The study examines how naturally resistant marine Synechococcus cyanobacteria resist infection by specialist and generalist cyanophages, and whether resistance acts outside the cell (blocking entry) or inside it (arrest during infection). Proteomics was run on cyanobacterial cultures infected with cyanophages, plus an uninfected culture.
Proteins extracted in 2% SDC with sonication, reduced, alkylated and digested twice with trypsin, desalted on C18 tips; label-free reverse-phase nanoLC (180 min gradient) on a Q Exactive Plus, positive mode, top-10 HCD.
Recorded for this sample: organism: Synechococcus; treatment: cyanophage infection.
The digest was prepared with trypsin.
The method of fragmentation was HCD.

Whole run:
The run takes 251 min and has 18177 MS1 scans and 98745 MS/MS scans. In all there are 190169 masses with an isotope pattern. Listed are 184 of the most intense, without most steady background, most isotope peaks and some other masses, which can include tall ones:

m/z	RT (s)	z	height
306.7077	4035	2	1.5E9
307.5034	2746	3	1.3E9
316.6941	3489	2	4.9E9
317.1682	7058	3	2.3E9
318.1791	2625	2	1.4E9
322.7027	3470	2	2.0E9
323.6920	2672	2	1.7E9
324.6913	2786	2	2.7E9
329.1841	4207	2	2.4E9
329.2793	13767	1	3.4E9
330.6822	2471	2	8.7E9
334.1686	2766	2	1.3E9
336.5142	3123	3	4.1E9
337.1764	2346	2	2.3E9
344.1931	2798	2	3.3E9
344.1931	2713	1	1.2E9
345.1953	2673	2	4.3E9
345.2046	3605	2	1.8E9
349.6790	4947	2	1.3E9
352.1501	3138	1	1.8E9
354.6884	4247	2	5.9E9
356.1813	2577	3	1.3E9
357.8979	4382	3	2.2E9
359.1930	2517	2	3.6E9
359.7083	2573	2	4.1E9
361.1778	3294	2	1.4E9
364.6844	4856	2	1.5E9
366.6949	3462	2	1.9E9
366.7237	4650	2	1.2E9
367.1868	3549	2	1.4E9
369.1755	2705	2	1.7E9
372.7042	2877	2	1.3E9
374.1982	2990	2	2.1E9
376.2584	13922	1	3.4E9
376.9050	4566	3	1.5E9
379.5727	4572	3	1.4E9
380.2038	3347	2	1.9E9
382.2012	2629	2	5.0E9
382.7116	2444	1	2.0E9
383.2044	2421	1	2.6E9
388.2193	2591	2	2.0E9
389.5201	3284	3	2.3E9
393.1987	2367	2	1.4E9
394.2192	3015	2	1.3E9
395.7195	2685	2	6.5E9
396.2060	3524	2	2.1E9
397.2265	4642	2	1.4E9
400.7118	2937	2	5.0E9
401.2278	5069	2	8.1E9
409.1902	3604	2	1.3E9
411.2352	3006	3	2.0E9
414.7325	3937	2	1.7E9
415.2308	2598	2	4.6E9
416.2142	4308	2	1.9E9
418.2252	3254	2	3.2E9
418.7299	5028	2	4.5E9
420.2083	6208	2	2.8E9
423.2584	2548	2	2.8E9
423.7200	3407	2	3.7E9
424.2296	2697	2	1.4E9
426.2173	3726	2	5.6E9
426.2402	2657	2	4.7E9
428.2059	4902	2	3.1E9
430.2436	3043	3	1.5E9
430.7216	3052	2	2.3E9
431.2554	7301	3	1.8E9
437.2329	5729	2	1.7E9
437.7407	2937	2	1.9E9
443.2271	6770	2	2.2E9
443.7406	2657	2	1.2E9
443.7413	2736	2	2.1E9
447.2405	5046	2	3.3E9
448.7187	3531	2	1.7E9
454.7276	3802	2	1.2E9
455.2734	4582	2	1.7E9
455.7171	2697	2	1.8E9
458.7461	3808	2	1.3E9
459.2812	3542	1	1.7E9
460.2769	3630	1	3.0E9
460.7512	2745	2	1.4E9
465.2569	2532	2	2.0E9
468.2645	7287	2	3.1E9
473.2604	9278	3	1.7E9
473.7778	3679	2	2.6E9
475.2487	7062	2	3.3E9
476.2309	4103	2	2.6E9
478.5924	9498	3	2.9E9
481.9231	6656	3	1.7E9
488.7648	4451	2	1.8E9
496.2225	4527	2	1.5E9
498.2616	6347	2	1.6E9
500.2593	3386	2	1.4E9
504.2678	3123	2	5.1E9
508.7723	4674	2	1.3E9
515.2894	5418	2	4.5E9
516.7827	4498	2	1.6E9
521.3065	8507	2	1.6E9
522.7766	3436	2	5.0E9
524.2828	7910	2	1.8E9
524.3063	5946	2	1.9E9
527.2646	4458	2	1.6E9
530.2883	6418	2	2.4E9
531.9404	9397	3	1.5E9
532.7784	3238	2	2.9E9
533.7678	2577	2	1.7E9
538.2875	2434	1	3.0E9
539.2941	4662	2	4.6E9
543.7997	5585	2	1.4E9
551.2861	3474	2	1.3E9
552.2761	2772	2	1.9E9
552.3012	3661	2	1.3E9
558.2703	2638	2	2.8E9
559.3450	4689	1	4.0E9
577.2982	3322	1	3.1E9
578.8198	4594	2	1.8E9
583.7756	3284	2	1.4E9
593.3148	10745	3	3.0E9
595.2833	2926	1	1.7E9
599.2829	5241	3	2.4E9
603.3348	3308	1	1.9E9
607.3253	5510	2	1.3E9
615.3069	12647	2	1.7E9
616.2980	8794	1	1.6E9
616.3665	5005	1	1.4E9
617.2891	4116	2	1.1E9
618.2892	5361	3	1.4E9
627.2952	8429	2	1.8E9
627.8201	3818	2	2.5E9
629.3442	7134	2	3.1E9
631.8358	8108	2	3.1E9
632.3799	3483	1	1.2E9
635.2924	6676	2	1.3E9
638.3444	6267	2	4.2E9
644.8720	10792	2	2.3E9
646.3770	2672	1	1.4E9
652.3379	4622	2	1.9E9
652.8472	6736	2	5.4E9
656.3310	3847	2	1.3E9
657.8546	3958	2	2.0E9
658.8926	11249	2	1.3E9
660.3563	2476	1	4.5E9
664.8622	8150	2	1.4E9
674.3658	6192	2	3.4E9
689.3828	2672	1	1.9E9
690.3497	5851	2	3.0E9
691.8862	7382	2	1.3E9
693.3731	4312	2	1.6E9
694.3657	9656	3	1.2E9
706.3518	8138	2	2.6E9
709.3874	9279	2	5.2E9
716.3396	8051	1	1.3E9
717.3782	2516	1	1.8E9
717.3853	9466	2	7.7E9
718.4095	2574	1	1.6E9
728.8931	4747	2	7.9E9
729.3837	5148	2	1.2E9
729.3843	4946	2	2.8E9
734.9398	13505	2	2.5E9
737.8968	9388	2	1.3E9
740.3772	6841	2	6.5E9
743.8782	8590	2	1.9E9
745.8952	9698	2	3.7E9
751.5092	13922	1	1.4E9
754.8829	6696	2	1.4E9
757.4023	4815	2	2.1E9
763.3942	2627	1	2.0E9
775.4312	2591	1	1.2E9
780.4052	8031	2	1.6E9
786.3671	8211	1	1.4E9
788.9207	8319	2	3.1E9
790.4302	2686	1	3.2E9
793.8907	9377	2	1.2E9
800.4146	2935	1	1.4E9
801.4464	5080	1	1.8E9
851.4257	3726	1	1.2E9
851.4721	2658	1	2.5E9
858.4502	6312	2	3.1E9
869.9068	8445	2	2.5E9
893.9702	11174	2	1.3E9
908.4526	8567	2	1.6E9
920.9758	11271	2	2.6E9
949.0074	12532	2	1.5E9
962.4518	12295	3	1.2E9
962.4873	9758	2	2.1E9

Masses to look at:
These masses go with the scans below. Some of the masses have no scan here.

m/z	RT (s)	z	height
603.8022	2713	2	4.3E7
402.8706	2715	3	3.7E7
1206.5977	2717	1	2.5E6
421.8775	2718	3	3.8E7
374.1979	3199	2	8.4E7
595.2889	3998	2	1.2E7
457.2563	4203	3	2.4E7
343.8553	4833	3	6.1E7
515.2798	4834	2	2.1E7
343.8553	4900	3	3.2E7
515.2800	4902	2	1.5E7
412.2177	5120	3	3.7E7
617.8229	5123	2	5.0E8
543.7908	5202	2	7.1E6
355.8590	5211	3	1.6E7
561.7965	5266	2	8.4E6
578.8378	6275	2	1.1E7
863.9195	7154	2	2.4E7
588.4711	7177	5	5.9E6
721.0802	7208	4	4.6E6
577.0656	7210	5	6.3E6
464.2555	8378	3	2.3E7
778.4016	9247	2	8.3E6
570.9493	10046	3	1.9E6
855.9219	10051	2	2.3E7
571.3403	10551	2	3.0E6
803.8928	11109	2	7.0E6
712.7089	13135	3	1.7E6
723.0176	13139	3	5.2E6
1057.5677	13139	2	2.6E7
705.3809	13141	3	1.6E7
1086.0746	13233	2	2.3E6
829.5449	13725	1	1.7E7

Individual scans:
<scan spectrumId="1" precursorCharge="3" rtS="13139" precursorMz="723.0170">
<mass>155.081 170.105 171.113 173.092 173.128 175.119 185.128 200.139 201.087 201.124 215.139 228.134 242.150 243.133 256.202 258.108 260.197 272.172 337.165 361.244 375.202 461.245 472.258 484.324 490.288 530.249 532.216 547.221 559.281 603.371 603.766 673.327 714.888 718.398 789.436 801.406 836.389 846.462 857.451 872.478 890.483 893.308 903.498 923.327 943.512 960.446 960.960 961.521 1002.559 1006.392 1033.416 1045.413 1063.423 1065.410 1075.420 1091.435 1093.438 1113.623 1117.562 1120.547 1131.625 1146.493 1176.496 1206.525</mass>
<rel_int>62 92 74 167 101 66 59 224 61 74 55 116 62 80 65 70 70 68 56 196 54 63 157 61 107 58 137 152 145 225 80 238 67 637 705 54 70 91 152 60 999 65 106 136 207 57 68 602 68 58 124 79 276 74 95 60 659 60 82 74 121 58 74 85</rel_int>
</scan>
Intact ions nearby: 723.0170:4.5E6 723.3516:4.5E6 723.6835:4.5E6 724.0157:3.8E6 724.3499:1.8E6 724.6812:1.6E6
Fragment ions:
260.197,y2 +LK
361.244,y3 +T
490.288,y4 +E
603.371,y5 +L
718.398,y6 +D
789.436,y7 +A
890.483,y8 +T
961.521,y9 +A
1131.625,y11 +GL
201.124,b2 +SL
923.327,b8
1093.438,b10 +LG
1206.525,b11 +L
872.478,y8-H2O
943.512,y9-H2O
472.258,y9-H2O++
1113.623,y11-H2O
1075.420,b10-H2O
173.128,a2
155.081,AT-H2O internal
171.113,LG internal
173.092,AT internal
185.128,LA internal
215.139,TL internal
242.150,LQ internal
243.133,EL internal
Ranked matches:
  SLQLSPDELGLATADLETLK, carrying an iron(III) ion in place of three protons (+52.911 Da) at an undetermined site - 90%

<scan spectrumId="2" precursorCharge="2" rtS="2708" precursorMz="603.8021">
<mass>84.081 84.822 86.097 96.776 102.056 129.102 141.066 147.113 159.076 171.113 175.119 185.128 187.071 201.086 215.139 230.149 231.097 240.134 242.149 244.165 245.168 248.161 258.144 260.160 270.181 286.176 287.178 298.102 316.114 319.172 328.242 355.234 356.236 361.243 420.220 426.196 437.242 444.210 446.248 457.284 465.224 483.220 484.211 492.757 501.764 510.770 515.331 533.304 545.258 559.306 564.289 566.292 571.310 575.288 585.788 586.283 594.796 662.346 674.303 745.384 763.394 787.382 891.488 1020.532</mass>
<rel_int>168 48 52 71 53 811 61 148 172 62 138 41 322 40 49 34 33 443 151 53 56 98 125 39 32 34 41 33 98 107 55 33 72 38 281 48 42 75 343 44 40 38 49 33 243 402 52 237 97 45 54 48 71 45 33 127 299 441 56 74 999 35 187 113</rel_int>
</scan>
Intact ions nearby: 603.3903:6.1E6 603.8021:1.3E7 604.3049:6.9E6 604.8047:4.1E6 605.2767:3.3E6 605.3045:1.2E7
Fragment ions:
175.119,y1 +R
319.172,y3 +GS
420.220,y4 +T
533.304,y5 +I
662.346,y6 +E
763.394,y7 +T
891.488,y8 +K
446.248,y8++
1020.532,y9 +E
510.770,y9++
575.288,y10++ +E
187.071,b2 +GE
316.114,b3 +E
444.210,b4 +K
545.258,b5 +T
674.303,b6 +E
787.382,b7 +I
745.384,y7-H2O
437.242,y8-H2O++
501.764,y9-H2O++
298.102,b3-H2O
426.196,b4-H2O
159.076,a2
594.796,precursor-H2O++
215.139,IT internal
230.149,KT internal
231.097,TE internal
240.134,EK-H2O internal
258.144,EK internal
84.081,imm K-NH3
86.097,imm L/I
102.056,imm E
Ranked matches:
  GEEKTEITGSR - 99%

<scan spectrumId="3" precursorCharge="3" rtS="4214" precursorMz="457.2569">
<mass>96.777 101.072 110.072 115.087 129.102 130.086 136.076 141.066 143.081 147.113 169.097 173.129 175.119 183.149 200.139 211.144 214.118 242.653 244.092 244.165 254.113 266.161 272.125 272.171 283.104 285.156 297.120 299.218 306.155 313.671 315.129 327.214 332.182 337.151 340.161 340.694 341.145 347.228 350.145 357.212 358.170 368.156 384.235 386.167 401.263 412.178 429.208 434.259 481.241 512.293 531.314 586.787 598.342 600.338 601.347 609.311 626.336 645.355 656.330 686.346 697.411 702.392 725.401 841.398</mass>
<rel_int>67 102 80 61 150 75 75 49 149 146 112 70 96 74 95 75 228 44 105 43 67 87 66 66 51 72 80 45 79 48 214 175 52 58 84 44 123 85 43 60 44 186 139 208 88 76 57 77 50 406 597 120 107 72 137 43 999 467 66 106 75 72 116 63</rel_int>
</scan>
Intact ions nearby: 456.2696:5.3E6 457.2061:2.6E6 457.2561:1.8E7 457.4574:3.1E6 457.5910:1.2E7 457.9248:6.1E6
Fragment ions:
147.113,y1 +K
347.228,y3 +SI
434.259,y4 +S
531.314,y5 +P
266.161,y5++
645.355,y6 +N
327.214,b2 +[+57.0215]-RI
384.235,b3 +G
512.293,b4 +Q
626.336,b5 +N
313.671,b5++
725.401,b6 +V
129.102,y1-H2O
130.086,y1-NH3
609.311,b5-NH3
299.218,a2
598.342,a5
697.411,a6
214.118,NV internal
254.113,PSS-H2O internal
272.125,PSS internal
386.167,NPSS internal
101.072,imm Q
Ranked matches:
  [+57.0215]-RIGQNVNPSSIK - 70%

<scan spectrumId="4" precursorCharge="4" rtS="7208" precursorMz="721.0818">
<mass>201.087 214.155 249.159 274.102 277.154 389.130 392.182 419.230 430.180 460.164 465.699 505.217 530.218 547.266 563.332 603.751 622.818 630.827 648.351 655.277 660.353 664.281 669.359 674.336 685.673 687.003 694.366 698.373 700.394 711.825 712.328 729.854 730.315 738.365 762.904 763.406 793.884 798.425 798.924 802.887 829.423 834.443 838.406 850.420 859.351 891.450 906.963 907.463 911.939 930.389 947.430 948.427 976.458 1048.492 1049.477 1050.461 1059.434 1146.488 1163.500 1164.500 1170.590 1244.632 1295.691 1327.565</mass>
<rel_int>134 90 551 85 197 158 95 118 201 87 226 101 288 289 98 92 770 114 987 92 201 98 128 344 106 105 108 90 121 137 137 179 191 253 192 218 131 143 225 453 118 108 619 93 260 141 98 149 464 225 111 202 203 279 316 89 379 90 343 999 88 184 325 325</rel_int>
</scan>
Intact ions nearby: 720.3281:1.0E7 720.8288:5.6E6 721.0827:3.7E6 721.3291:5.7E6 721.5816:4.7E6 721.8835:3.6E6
Fragment ions:
563.332,y5
700.394,y6 +H
829.423,y7 +E
630.827,y11++
674.336,y12++ +S
738.365,y13++ +Q
802.887,y14++ +E
838.406,y15++ +A
911.939,y16++ +F
976.458,y17++ +E
730.315,b7
859.351,b8 +E
430.180,b8++
930.389,b9 +A
465.699,b9++
1059.434,b10 +E
530.218,b10++
603.751,b11++ +F
729.854,y13-NH3++
793.884,y14-H2O++
Ranked matches:
  QDRDSGAEAEFAEQSSESKEHAGLFR - 90%

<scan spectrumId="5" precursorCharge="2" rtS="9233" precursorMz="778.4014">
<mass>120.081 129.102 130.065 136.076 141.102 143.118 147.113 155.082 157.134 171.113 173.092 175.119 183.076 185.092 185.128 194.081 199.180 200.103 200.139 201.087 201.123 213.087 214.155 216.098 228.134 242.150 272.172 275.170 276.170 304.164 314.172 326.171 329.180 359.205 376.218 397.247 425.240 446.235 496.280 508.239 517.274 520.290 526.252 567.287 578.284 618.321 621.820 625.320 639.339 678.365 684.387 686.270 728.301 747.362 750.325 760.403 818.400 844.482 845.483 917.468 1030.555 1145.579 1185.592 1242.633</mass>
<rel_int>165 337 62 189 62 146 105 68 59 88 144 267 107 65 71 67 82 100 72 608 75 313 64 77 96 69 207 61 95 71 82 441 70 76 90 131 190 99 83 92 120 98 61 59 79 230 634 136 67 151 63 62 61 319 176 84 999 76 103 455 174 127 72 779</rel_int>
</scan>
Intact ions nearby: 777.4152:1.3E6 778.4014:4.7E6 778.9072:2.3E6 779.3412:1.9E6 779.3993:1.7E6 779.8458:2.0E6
Fragment ions:
175.119,y1 +R
272.172,y2 +P
359.205,y3 +S
446.235,y4 +S
517.274,y5 +A
618.321,y6 +T
747.362,y7 +E
818.400,y8 +A
917.468,y9 +V
1030.555,y10 +L
1145.579,y11 +D
1242.633,y12 +P
621.820,y12++
678.365,y13++ +L
201.087,b2 +EA
314.172,b3 +L
526.252,b5 +PD
639.339,b6 +L
183.076,b2-H2O
508.239,b5-H2O
173.092,a2
143.118,VA-CO internal
157.134,AL-CO internal
171.113,VA internal
185.092,SP internal
185.128,AL internal
213.087,PD internal
326.171,LPD internal
425.240,PDLV internal
496.280,PDLVA internal
625.320,PDLVAE internal
Ranked matches:
  EALPDLVAETASSPR - 99%

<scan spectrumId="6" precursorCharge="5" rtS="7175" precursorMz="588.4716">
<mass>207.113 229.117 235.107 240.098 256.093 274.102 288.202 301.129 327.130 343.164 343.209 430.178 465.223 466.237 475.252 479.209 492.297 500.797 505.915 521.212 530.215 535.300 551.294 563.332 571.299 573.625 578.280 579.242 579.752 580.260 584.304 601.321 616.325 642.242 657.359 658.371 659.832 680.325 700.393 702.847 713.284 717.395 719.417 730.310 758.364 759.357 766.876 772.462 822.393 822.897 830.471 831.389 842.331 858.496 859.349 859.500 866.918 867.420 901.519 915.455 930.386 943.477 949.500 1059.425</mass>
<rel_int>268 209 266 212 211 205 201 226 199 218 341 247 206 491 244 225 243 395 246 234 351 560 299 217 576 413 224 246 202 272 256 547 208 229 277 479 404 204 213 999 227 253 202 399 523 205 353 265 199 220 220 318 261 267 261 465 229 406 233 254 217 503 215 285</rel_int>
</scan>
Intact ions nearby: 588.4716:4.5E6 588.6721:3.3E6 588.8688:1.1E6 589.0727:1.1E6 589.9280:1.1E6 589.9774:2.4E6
Fragment ions:
492.297,y4
563.332,y5 +A
700.393,y6 +H
551.294,y9++ +SK[+57.0215]E
702.847,y12++ +SSE
766.876,y13++ +Q
831.389,y14++ +E
866.918,y15++ +A
578.280,y15+++
730.310,b7
859.349,b8 +E
430.178,b8++
930.386,b9 +A
1059.425,b10 +E
530.215,b10++
758.364,y13-NH3++
822.393,y14-H2O++
822.897,y14-NH3++
642.242,b6-NH3
713.284,b7-NH3
842.331,b8-NH3
521.212,b10-H2O++
867.420,y15++ isotope
Ranked matches:
  QDRDSGAEAEFAEQSSESK[+57.0215]EHAGLFR - 20%
  QDRDSGAEAEFAEQSSESKE[+57.0215]HAGLFR - 10%
  QDRDSGAEAEFAEQSSESKEH[+57.0215]AGLFR - 5%

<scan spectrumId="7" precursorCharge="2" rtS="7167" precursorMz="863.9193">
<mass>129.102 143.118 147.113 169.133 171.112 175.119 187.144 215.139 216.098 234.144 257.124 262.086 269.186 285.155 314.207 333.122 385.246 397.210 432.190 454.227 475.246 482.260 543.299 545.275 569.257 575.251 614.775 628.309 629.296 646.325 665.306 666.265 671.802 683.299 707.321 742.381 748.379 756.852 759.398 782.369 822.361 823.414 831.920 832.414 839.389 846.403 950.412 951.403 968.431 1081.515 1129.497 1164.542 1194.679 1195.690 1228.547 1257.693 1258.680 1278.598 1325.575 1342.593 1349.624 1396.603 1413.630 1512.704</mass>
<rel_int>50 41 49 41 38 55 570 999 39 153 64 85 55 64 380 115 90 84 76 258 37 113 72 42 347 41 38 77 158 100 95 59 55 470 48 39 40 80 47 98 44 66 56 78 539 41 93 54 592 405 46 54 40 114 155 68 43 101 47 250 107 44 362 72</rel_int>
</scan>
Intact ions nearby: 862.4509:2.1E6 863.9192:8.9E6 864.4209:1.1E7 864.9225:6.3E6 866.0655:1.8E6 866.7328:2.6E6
Fragment ions:
147.113,y1 +K
234.144,y2 +S
397.210,y3 +Y
454.227,y4 +G
569.257,y5 +N[+0.9840]
683.299,y6 +N
782.369,y7 +V
839.389,y8 +G
968.431,y9 +E
1081.515,y10 +I
1228.547,y11 +M[+15.9949]
614.775,y11++
1342.593,y12 +N
671.802,y12++
1413.630,y13 +A
707.321,y13++
1512.704,y14 +V
756.852,y14++
215.139,b2 +TL
314.207,b3 +V
385.246,b4 +A
646.325,b6 +NM[+15.9949]
129.102,y1-H2O
822.361,y8-NH3
950.412,y9-H2O
951.403,y9-NH3
1278.598,y12-CH4SO
1325.575,y12-NH3
1349.624,y13-CH4SO
1396.603,y13-NH3
482.260,b5-NH3
628.309,b6-H2O
629.296,b6-NH3
742.381,b7-NH3
187.144,a2
831.920,precursor-CH4SO++
143.118,VA-CO internal
171.112,VA internal
262.086,NM[+15.9949] internal
285.155,VAN internal
333.122,ANM[+15.9949] internal
432.190,VANM[+15.9949] internal
Ranked matches:
  TLVANM[+15.9949]IEGVNN[+0.9840]GYSK - 99%

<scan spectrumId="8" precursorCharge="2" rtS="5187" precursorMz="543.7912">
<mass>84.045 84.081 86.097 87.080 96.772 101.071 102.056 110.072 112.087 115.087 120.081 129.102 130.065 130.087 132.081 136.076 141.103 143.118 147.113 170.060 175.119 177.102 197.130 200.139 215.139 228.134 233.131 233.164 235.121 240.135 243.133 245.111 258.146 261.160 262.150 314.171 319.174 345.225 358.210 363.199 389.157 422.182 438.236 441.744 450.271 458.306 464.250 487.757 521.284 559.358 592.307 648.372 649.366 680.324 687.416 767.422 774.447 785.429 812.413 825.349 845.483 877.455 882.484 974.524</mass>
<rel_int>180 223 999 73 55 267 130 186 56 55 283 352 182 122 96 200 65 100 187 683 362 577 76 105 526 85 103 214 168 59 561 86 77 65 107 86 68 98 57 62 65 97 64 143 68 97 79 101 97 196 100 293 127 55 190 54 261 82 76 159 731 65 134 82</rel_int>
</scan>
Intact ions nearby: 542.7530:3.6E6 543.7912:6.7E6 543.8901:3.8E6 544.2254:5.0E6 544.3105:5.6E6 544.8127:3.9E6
Fragment ions:
147.113,y1 +K
438.236,y3 +YQ
648.372,y5 +PI
785.429,y6 +H
882.484,y7 +P
441.744,y7++
812.413,b6
129.102,y1-H2O
130.087,y1-NH3
258.146,y2-NH3
177.102,a1
84.045,imm Q-NH3
84.081,imm K-NH3
86.097,imm L/I
101.071,imm Q
110.072,imm H
120.081,imm F
136.076,imm Y
Ranked matches:
  [+57.0215]-FPHPIYQK - 65%

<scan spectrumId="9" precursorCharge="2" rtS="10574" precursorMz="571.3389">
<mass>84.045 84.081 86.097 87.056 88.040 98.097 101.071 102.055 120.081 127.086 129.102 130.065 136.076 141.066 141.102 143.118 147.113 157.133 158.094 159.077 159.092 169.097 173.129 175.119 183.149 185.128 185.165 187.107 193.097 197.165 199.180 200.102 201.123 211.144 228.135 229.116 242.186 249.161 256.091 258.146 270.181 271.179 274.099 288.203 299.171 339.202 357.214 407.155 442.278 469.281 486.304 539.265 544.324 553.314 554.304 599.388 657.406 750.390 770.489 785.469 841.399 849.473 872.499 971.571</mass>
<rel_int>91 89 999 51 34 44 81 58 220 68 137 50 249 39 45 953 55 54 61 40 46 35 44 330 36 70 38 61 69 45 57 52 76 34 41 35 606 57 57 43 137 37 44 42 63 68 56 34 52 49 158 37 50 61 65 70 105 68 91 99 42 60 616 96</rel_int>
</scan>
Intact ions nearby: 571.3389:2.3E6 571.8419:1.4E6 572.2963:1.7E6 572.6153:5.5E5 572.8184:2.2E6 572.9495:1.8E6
Fragment ions:
175.119,y1 +R
486.304,y4 +PLT
599.388,y5 +I
785.469,y6 +W
872.499,y7 +S
971.571,y8 +V
270.181,b2 +[+57.0215]-IV
357.214,b3 +S
158.094,y1-NH3
469.281,y4-NH3
339.202,b3-H2O
143.118,a1
242.186,a2
169.097,VS-H2O internal
183.149,IP-CO internal
187.107,VS internal
211.144,IP internal
86.097,imm L/I
159.092,imm W
Ranked matches:
  [+57.0215]-IVSWIPLTR - 80%

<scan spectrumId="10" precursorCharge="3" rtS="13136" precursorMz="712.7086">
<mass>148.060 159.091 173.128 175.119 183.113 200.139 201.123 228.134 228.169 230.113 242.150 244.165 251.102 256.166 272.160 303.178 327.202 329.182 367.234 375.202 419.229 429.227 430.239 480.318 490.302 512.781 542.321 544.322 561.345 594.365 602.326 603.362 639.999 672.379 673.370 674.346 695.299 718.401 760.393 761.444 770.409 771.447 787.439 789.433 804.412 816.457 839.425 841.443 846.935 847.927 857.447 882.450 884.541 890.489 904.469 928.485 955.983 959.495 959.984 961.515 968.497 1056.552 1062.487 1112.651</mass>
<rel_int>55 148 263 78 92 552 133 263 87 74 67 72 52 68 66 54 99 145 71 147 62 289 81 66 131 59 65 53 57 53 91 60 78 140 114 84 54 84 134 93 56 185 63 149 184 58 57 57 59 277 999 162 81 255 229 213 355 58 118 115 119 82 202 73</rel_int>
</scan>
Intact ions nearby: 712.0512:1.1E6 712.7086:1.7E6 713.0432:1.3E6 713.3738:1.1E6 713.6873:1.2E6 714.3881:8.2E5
Compared with scan 1, the neutral mass is about 30.93 Da lighter. Recurring here: scan 1's b2, y5, y6, y7, y8 and y9.
Fragment ions:
603.362,y5
718.401,y6 +D
789.433,y7 +A
890.489,y8 +T
961.515,y9 +A
804.412,y15++
847.927,y16++ +S
904.469,y17++ +L
968.497,y18++ +Q
201.123,b2 +SL
329.182,b3 +Q
839.425,y16-NH3++
959.495,y18-H2O++
959.984,y18-NH3++
183.113,b2-H2O
173.128,a2
242.150,GLA internal
Ranked matches:
  SLQLSPDELGLATADLETLK and a sodium ion in place of a proton (+21.982 Da), position not fixed by the fragments - 90%

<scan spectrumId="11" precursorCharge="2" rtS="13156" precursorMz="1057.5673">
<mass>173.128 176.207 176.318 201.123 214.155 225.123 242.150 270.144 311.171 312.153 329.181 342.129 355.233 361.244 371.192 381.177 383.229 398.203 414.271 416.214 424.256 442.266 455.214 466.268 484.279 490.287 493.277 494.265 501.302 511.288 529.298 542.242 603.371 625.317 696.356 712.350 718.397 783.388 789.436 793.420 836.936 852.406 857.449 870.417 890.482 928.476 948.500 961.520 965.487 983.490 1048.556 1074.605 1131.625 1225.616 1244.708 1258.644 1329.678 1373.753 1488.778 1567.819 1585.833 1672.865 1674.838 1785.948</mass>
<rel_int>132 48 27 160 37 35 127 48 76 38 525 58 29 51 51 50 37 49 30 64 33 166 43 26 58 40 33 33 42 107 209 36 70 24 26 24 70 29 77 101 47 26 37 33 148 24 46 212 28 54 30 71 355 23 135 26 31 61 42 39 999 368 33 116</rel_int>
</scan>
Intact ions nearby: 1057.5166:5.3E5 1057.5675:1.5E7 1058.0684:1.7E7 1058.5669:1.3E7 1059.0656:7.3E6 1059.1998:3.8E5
Against scan 10, this peptide measures about 21.98 Da lighter. Shared peaks include scan 10's b2, b3, y5, y6, y7, y8 and y9. Moved by the same mass, divided by the ion's charge: that scan's y15++ to 793.420, y16++ to 836.936.
Fragment ions:
361.244,y3 +TLK
490.287,y4 +E
603.371,y5 +L
718.397,y6 +D
789.436,y7 +A
890.482,y8 +T
961.520,y9 +A
1074.605,y10 +L
1131.625,y11 +G
1244.708,y12 +L
1373.753,y13 +E
1488.778,y14 +D
1585.833,y15 +P
793.420,y15++
1672.865,y16 +S
836.936,y16++
1785.948,y17 +L
201.123,b2 +SL
329.181,b3 +Q
442.266,b4 +L
529.298,b5 +S
870.417,b8 +PDE
1567.819,y15-H2O
948.500,y18-H2O++
311.171,b3-H2O
312.153,b3-NH3
424.256,b4-H2O
511.288,b5-H2O
852.406,b8-H2O
965.487,b9-H2O
173.128,a2
414.271,a4
501.302,a5
1048.556,precursor-H2O++
214.155,LQ-CO internal
242.150,LQ internal
342.129,PDE internal
355.233,LQL internal
455.214,PDEL internal
625.317,PDELGL internal
Ranked matches:
  SLQLSPDELGLATADLETLK - 99%

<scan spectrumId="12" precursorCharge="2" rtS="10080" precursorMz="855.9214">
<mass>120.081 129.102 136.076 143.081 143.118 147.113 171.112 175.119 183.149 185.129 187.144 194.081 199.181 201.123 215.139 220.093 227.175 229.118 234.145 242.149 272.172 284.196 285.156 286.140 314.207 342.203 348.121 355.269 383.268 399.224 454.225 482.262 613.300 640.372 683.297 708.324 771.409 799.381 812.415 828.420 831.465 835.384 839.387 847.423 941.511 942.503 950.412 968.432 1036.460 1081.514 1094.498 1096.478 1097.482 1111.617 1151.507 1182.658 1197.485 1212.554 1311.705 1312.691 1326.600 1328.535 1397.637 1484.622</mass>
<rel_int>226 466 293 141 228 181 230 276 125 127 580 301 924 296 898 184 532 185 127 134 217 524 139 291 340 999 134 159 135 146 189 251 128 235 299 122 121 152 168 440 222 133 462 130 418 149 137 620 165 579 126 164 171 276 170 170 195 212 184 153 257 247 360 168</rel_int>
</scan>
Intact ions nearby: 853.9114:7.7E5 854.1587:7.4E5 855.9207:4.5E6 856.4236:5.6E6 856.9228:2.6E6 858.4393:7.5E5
Against scan 7, this peptide measures about 16.00 Da lighter. The peaks in common include that scan's b3, y1, y2, y4, y6, y8, y9 and y10. Moved by the same mass: that scan's y11 to 1212.554, y12 to 1326.600, y13 to 1397.637.
Fragment ions:
147.113,y1 +K
234.145,y2 +S
454.225,y4 +GY
683.297,y6 +NN[+0.9840]
839.387,y8 +GV
968.432,y9 +E
1081.514,y10 +I
1212.554,y11 +M
1326.600,y12 +N
1397.637,y13 +A
215.139,b2 +TL
314.207,b3 +V
129.102,y1-H2O
950.412,y9-H2O
482.262,b5-NH3
613.300,b6-NH3
187.144,a2
284.196,LVA internal
285.156,VAN internal
286.140,EGV internal
399.224,IEGV internal
136.076,imm Y
Ranked matches:
  TLVANMIEGVNN[+0.9840]GYSK - 90%
  TLVANMIEGVN[+0.9840]NGYSK - 10%

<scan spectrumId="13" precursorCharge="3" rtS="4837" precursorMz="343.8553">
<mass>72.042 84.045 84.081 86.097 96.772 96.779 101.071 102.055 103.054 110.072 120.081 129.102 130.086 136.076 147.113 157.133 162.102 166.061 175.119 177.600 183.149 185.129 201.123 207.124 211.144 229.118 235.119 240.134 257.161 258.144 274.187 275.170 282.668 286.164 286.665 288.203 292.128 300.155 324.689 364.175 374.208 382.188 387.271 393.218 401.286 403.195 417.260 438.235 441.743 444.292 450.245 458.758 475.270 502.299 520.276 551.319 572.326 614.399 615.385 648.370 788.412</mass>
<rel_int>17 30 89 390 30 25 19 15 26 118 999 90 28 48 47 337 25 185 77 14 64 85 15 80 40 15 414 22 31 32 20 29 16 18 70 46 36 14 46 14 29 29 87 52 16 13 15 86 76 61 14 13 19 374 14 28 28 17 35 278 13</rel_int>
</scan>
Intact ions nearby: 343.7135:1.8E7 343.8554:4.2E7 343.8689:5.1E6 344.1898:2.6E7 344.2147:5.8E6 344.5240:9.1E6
Fragment ions:
147.113,y1 +K
275.170,y2 +Q
438.235,y3 +Y
551.319,y4 +I
648.370,y5 +P
324.689,y5++
393.218,y6++ +H
441.743,y7++ +P
382.188,b3 +FPH
129.102,y1-H2O
130.086,y1-NH3
257.161,y2-H2O
258.144,y2-NH3
364.175,b3-H2O
183.149,PI-CO internal
207.124,PH-CO internal
211.144,PI internal
235.119,PH internal
292.128,YQ internal
374.208,PIY internal
84.045,imm Q-NH3
84.081,imm K-NH3
86.097,imm L/I
101.071,imm Q
110.072,imm H
120.081,imm F
136.076,imm Y
Ranked matches:
  FPHPIYQK - 99%

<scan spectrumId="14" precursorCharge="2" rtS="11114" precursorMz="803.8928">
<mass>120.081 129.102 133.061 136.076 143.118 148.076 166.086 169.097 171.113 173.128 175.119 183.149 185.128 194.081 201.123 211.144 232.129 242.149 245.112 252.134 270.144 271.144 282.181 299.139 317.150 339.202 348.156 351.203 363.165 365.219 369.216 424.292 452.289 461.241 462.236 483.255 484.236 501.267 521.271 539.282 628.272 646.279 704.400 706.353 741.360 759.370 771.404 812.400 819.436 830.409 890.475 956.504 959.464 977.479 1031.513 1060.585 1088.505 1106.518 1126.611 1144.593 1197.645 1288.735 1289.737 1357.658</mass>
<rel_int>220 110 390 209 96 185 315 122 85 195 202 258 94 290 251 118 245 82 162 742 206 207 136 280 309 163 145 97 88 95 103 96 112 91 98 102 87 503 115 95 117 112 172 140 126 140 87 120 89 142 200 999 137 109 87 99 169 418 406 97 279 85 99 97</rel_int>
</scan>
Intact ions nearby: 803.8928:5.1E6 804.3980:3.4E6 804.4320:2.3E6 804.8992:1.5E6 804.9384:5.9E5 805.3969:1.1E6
Fragment ions:
133.061,y1 +N
232.129,y2 +V
501.267,y5 +PAT
171.113,b2 +LG
759.370,b8
830.409,b9 +A
977.479,b10 +F
1106.518,b11 +E
483.255,y5-H2O
484.236,y5-NH3
628.272,b7-H2O
741.360,b8-H2O
812.400,b9-H2O
959.464,b10-H2O
1088.505,b11-H2O
143.118,a2
252.134,PAT-H2O internal
270.144,PAT internal
348.156,AFE internal
369.216,PATV internal
461.241,LAFE internal
120.081,imm F
Ranked matches:
  LGTDAGMLAFEPATVN - 99%

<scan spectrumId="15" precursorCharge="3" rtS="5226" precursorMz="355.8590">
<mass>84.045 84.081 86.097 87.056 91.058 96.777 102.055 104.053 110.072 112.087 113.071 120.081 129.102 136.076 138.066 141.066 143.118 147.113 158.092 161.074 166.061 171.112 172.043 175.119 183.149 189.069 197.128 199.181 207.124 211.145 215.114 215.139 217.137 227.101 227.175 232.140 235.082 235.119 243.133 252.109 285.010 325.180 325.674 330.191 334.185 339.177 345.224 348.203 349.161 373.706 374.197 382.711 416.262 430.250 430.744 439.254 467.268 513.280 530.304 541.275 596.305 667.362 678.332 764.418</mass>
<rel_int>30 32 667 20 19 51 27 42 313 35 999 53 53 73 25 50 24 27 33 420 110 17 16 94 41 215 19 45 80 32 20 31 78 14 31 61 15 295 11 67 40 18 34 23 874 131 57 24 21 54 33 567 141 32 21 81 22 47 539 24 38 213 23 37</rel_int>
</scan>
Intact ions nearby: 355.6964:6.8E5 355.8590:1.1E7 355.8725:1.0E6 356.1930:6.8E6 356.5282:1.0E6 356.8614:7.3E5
Fragment ions:
175.119,y1 +R
232.140,y2 +G
345.224,y3 +L
416.262,y4 +A
530.304,y5 +N
667.362,y6 +H
334.185,y6++
764.418,y7 +P
382.711,y7++
439.254,y8++ +L
189.069,b2 +GM
158.092,y1-NH3
215.114,y2-NH3
513.280,y5-NH3
325.674,y6-NH3++
374.197,y7-NH3++
430.744,y8-NH3++
161.074,a2
143.118,LG-CO internal
171.112,LG internal
183.149,LP-CO internal
207.124,PH-CO internal
211.145,LP internal
235.119,PH internal
252.109,HN internal
348.203,LPH internal
349.161,PHN internal
86.097,imm L/I
87.056,imm N
104.053,imm M
110.072,imm H
112.087,imm R-NH3
Ranked matches:
  GMLPHNALGR - 99%

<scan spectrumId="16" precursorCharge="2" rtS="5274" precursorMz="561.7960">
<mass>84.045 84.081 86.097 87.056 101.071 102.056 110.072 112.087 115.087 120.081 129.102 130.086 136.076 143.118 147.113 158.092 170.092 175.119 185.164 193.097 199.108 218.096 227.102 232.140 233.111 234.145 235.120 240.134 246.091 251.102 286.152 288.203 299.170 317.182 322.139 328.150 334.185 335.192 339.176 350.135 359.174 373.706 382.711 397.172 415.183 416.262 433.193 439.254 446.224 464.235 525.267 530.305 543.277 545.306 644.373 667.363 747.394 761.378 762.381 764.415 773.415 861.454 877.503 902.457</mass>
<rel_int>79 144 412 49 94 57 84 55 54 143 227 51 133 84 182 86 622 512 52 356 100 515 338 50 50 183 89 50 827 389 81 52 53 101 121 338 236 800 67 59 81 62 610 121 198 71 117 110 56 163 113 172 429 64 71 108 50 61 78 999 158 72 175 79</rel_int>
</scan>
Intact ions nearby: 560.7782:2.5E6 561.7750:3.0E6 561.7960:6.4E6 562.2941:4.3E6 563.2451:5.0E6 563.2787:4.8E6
Against scan 15, the neutral mass is about 57.02 Da heavier. Recurring here: that scan's y2, y4, y5, y6, y6++, y7, y7++ and y8++. Shifted by that mass: scan 15's b2 to 246.091.
Fragment ions:
175.119,y1 +R
232.140,y2 +G
416.262,y4 +AL
530.305,y5 +N
667.363,y6 +H
334.185,y6++
764.415,y7 +P
382.711,y7++
877.503,y8 +L
439.254,y8++
246.091,b2 +[+57.0215]-GM
359.174,b3 +L
446.224,b8++
158.092,y1-NH3
747.394,y7-NH3
87.056,a1
218.096,a2
235.120,PH internal
299.170,NAL internal
86.097,imm L/I
110.072,imm H
112.087,imm R-NH3
Ranked matches:
  [+57.0215]-GMLPHNALGR - 65%
  GM[+57.0215]LPHNALGR - 5%

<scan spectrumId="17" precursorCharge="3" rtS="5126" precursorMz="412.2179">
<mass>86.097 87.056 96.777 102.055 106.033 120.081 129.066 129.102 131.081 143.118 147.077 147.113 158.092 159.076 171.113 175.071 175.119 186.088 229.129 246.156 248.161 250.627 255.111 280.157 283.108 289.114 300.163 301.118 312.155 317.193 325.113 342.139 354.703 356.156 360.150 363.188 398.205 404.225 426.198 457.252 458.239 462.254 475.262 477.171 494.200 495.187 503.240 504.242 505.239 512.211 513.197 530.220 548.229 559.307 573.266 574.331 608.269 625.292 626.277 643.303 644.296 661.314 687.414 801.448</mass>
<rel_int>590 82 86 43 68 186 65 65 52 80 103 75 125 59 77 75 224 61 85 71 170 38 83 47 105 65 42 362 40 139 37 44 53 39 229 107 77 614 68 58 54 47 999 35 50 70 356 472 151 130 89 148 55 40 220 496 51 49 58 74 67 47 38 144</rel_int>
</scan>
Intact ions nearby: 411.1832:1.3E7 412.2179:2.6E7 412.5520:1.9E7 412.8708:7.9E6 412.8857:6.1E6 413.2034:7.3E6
Fragment ions:
175.119,y1 +R
246.156,y2 +A
317.193,y3 +A
404.225,y4 +S
475.262,y5 +A
574.331,y6 +V
687.414,y7 +I
175.071,b2 +SS
289.114,b3 +N
360.150,b4 +A
548.229,b6 +ST
661.314,b7 +I
158.092,y1-NH3
229.129,y2-NH3
300.163,y3-NH3
457.252,y5-H2O
458.239,y5-NH3
342.139,b4-H2O
530.220,b6-H2O
643.303,b7-H2O
147.077,a2
131.081,AS-CO internal
143.118,VA-CO internal
159.076,AS internal
171.113,VA internal
186.088,NA internal
86.097,imm L/I
87.056,imm N
Ranked matches:
  SSNASTIVASAAR - 99%

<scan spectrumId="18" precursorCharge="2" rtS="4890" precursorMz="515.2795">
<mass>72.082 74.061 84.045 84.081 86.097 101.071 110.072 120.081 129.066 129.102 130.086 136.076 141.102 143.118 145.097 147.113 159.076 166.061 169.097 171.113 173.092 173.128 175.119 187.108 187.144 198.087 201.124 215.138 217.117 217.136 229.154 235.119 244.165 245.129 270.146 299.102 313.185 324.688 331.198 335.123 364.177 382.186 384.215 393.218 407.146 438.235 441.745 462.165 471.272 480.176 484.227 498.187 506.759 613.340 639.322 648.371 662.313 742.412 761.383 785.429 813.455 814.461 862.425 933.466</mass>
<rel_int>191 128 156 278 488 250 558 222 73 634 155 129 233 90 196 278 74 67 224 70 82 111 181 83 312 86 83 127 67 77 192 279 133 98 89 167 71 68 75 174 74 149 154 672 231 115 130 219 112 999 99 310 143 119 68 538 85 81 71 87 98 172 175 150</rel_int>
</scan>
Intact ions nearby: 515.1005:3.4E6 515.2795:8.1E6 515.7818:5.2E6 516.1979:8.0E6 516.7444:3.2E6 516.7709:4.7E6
Same neutral mass as scan 13, in a different charge state. Recurring here: that scan's b3, y1, y3, y5, y5++, y6++ and y7++.
Fragment ions:
147.113,y1 +K
438.235,y3 +YQ
648.371,y5 +PI
324.688,y5++
785.429,y6 +H
393.218,y6++
441.745,y7++ +P
245.129,b2 +FP
382.186,b3 +H
129.102,y1-H2O
130.086,y1-NH3
364.177,b3-H2O
217.136,a2
84.045,imm Q-NH3
84.081,imm K-NH3
86.097,imm L/I
101.071,imm Q
110.072,imm H
120.081,imm F
136.076,imm Y
Ranked matches:
  FPHPIYQK - 99%

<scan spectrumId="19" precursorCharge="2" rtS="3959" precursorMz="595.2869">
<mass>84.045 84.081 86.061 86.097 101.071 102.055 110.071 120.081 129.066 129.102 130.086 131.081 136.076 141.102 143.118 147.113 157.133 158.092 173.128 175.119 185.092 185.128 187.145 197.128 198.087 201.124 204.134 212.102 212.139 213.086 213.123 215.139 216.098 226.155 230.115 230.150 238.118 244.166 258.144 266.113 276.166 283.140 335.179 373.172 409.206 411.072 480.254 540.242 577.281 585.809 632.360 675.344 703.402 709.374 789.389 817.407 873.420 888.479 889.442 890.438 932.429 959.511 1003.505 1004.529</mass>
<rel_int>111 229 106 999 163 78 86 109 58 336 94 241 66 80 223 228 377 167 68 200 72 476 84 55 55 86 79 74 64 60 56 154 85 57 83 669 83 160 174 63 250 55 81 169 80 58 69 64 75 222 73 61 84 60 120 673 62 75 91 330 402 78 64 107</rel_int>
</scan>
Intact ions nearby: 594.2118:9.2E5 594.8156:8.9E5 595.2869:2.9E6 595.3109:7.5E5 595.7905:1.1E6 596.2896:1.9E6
Fragment ions: no assignments
Ranked matches: none found

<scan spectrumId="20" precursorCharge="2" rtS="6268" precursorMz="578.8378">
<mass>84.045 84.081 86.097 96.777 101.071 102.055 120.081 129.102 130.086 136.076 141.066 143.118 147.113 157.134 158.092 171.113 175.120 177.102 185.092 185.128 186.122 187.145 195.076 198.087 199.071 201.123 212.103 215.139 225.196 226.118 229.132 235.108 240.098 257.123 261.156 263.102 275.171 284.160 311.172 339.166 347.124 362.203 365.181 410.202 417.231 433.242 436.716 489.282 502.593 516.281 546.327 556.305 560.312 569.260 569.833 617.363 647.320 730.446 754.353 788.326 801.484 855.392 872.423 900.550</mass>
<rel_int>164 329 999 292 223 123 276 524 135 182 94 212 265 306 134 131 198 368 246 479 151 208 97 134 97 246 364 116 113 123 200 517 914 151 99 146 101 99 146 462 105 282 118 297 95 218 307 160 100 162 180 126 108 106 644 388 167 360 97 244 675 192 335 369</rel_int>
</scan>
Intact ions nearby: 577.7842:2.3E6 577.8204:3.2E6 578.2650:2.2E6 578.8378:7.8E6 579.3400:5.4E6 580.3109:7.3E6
Fragment ions:
147.113,y1 +K
275.171,y2 +Q
362.203,y3 +S
433.242,y4 +A
546.327,y5 +I
617.363,y6 +A
730.446,y7 +L
801.484,y8 +A
900.550,y9 +V
257.123,b2 +[+57.0215]-QA
129.102,y1-H2O
130.086,y1-NH3
240.098,b2-NH3
339.166,b3-NH3
410.202,b4-NH3
158.092,a1
229.132,a2
569.833,precursor-H2O++
143.118,AV-CO internal
157.134,AL-CO internal
171.113,AV internal
185.128,AL internal
84.045,imm Q-NH3
84.081,imm K-NH3
86.097,imm L/I
101.071,imm Q
Ranked matches:
  [+57.0215]-QAVALAIASQK - 35%

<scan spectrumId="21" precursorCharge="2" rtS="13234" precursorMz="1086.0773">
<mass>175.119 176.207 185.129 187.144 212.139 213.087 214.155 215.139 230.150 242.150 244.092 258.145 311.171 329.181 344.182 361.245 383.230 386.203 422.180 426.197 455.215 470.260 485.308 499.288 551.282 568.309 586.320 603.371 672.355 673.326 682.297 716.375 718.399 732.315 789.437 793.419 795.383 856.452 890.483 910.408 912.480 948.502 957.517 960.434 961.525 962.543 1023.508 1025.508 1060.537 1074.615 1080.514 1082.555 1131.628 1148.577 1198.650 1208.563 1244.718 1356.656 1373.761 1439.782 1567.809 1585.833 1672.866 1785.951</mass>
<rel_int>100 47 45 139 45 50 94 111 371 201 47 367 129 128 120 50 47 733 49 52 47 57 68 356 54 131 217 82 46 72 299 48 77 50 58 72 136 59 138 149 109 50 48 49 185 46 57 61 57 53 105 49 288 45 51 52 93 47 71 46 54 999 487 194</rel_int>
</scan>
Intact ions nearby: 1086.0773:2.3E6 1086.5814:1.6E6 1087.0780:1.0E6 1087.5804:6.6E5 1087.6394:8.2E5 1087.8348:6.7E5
Relative to scan 11, this peptide measures about 57.02 Da heavier. Recurring here: that scan's y10, y11, y12, y13, y15, y15++, y16 and y17. Shifted by that mass: scan 11's b2 to 258.145, b3 to 386.203, b4 to 499.288, b5 to 586.320.
Fragment ions:
361.245,y3 +TLK
603.371,y5 +LE
718.399,y6 +D
789.437,y7 +A
890.483,y8 +T
961.525,y9 +A
1074.615,y10 +L
1131.628,y11 +G
1244.718,y12 +L
1373.761,y13 +E
1585.833,y15 +PD
793.419,y15++
1672.866,y16 +S
1785.951,y17 +L
957.517,y18++ +Q
258.145,b2 +[+57.0215]-SL
386.203,b3 +Q
499.288,b4 +L
586.320,b5 +S
1567.809,y15-H2O
948.502,y18-H2O++
568.309,b5-H2O
910.408,b8-NH3
1023.508,b9-NH3
1080.514,b10-NH3
230.150,a2
185.129,LA internal
187.144,TL-CO internal
213.087,PD internal
214.155,LQ-CO internal
215.139,TL internal
242.150,LQ internal
311.171,QLS-H2O internal
329.181,QLS internal
344.182,LET internal
455.215,PDEL internal
Ranked matches:
  [+57.0215]-SLQLSPDELGLATADLETLK - 70%

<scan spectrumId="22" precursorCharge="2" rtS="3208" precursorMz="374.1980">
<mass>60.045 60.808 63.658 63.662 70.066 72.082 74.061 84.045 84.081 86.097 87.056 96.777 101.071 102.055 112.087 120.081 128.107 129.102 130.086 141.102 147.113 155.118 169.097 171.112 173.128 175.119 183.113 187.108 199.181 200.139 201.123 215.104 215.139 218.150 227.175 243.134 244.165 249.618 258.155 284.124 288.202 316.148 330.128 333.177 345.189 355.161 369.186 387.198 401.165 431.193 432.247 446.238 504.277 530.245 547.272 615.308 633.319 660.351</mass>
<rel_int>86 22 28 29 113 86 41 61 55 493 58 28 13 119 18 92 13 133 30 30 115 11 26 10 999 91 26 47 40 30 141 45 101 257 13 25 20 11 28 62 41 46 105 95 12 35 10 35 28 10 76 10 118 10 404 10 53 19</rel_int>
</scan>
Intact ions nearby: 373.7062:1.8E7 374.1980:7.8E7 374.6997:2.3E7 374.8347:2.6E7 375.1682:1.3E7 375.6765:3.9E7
Fragment ions:
147.113,y1 +K
218.150,y2 +A
333.177,y3 +D
432.247,y4 +V
547.272,y5 +D
660.351,y6 +L
201.123,b2 +SL
316.148,b3 +D
530.245,b5 +VD
129.102,y1-H2O
130.086,y1-NH3
200.139,y2-H2O
183.113,b2-H2O
60.045,a1
173.128,a2
187.108,DV-CO internal
215.104,DV internal
330.128,DVD internal
401.165,DVDA internal
72.082,imm V
84.081,imm K-NH3
86.097,imm L/I
Ranked matches:
  SLDVDAK - 99%

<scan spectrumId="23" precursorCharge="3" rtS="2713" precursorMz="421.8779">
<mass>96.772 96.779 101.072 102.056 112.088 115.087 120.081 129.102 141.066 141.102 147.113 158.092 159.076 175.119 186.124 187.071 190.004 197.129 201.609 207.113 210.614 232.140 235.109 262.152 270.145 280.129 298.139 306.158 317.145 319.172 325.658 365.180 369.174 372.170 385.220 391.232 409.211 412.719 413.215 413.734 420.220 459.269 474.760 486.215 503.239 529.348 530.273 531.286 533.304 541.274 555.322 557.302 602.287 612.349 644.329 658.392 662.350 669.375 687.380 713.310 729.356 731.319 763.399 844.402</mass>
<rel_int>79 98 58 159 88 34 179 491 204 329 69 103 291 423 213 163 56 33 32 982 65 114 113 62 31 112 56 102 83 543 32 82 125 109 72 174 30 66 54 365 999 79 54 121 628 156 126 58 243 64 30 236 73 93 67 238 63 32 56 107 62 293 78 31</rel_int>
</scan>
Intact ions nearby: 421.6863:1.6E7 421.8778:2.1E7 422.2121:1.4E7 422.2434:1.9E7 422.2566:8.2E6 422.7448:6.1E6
Compared with scan 2, the neutral mass is about 57.02 Da heavier. Recurring here: that scan's b2, y1, y3, y4, y5, y6 and y7. Moved by the same mass, divided by the ion's charge: that scan's b5 to 602.287, b6 to 731.319, b7 to 844.402, y8++ to 474.760.
Fragment ions:
175.119,y1 +R
262.152,y2 +S
319.172,y3 +G
420.220,y4 +T
210.614,y4++
533.304,y5 +I
662.350,y6 +E
763.399,y7 +T
474.760,y8++ +K[+57.0215]
187.071,b2 +GE
602.287,b5 +EK[+57.0215]T
731.319,b6 +E
844.402,b7 +I
158.092,y1-NH3
201.609,y4-H2O++
644.329,y6-H2O
530.273,y9-H2O++
713.310,b6-H2O
159.076,a2
102.056,imm E
112.088,imm R-NH3
Ranked matches:
  GEEK[+57.0215]TEITGSR - 70%

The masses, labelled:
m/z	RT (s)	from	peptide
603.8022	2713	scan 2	GEEKTEITGSR
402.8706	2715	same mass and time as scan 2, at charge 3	GEEKTEITGSR
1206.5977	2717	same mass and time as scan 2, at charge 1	GEEKTEITGSR
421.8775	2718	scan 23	GEEK[+57.0215]TEITGSR (uncertain)
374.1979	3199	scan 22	SLDVDAK
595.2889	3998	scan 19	unassigned
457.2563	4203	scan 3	[+57.0215]-RIGQNVNPSSIK (uncertain)
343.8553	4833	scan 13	FPHPIYQK
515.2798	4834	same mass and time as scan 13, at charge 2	FPHPIYQK
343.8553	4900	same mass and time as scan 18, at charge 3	FPHPIYQK
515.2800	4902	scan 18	FPHPIYQK
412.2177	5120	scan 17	SSNASTIVASAAR
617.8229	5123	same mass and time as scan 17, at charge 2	SSNASTIVASAAR
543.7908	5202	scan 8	[+57.0215]-FPHPIYQK (uncertain)
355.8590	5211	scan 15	GMLPHNALGR
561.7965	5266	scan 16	[+57.0215]-GMLPHNALGR (uncertain)
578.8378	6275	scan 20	[+57.0215]-QAVALAIASQK (only a guess)
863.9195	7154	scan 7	TLVANM[+15.9949]IEGVNN[+0.9840]GYSK
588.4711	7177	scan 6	QDRDSGAEAEFAEQSSESK[+57.0215]EHAGLFR (only a guess)
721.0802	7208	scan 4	QDRDSGAEAEFAEQSSESKEHAGLFR
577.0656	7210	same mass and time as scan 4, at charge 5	QDRDSGAEAEFAEQSSESKEHAGLFR
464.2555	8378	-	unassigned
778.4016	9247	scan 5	EALPDLVAETASSPR
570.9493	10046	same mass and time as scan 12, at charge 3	TLVANMIEGVNN[+0.9840]GYSK (site uncertain)
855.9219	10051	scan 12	TLVANMIEGVNN[+0.9840]GYSK (site uncertain)
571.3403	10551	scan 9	[+57.0215]-IVSWIPLTR (uncertain)
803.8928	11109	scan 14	LGTDAGMLAFEPATVN
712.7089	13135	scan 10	SLQLSPDELGLATADLETLK with a sodium ion in place of a proton (+21.982 Da) (unlocalised)
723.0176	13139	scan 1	SLQLSPDELGLATADLETLK + an iron(III) ion in place of three protons (+52.911 Da) (site open)
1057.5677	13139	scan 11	SLQLSPDELGLATADLETLK
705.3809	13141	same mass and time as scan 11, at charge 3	SLQLSPDELGLATADLETLK
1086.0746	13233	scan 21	[+57.0215]-SLQLSPDELGLATADLETLK (uncertain)
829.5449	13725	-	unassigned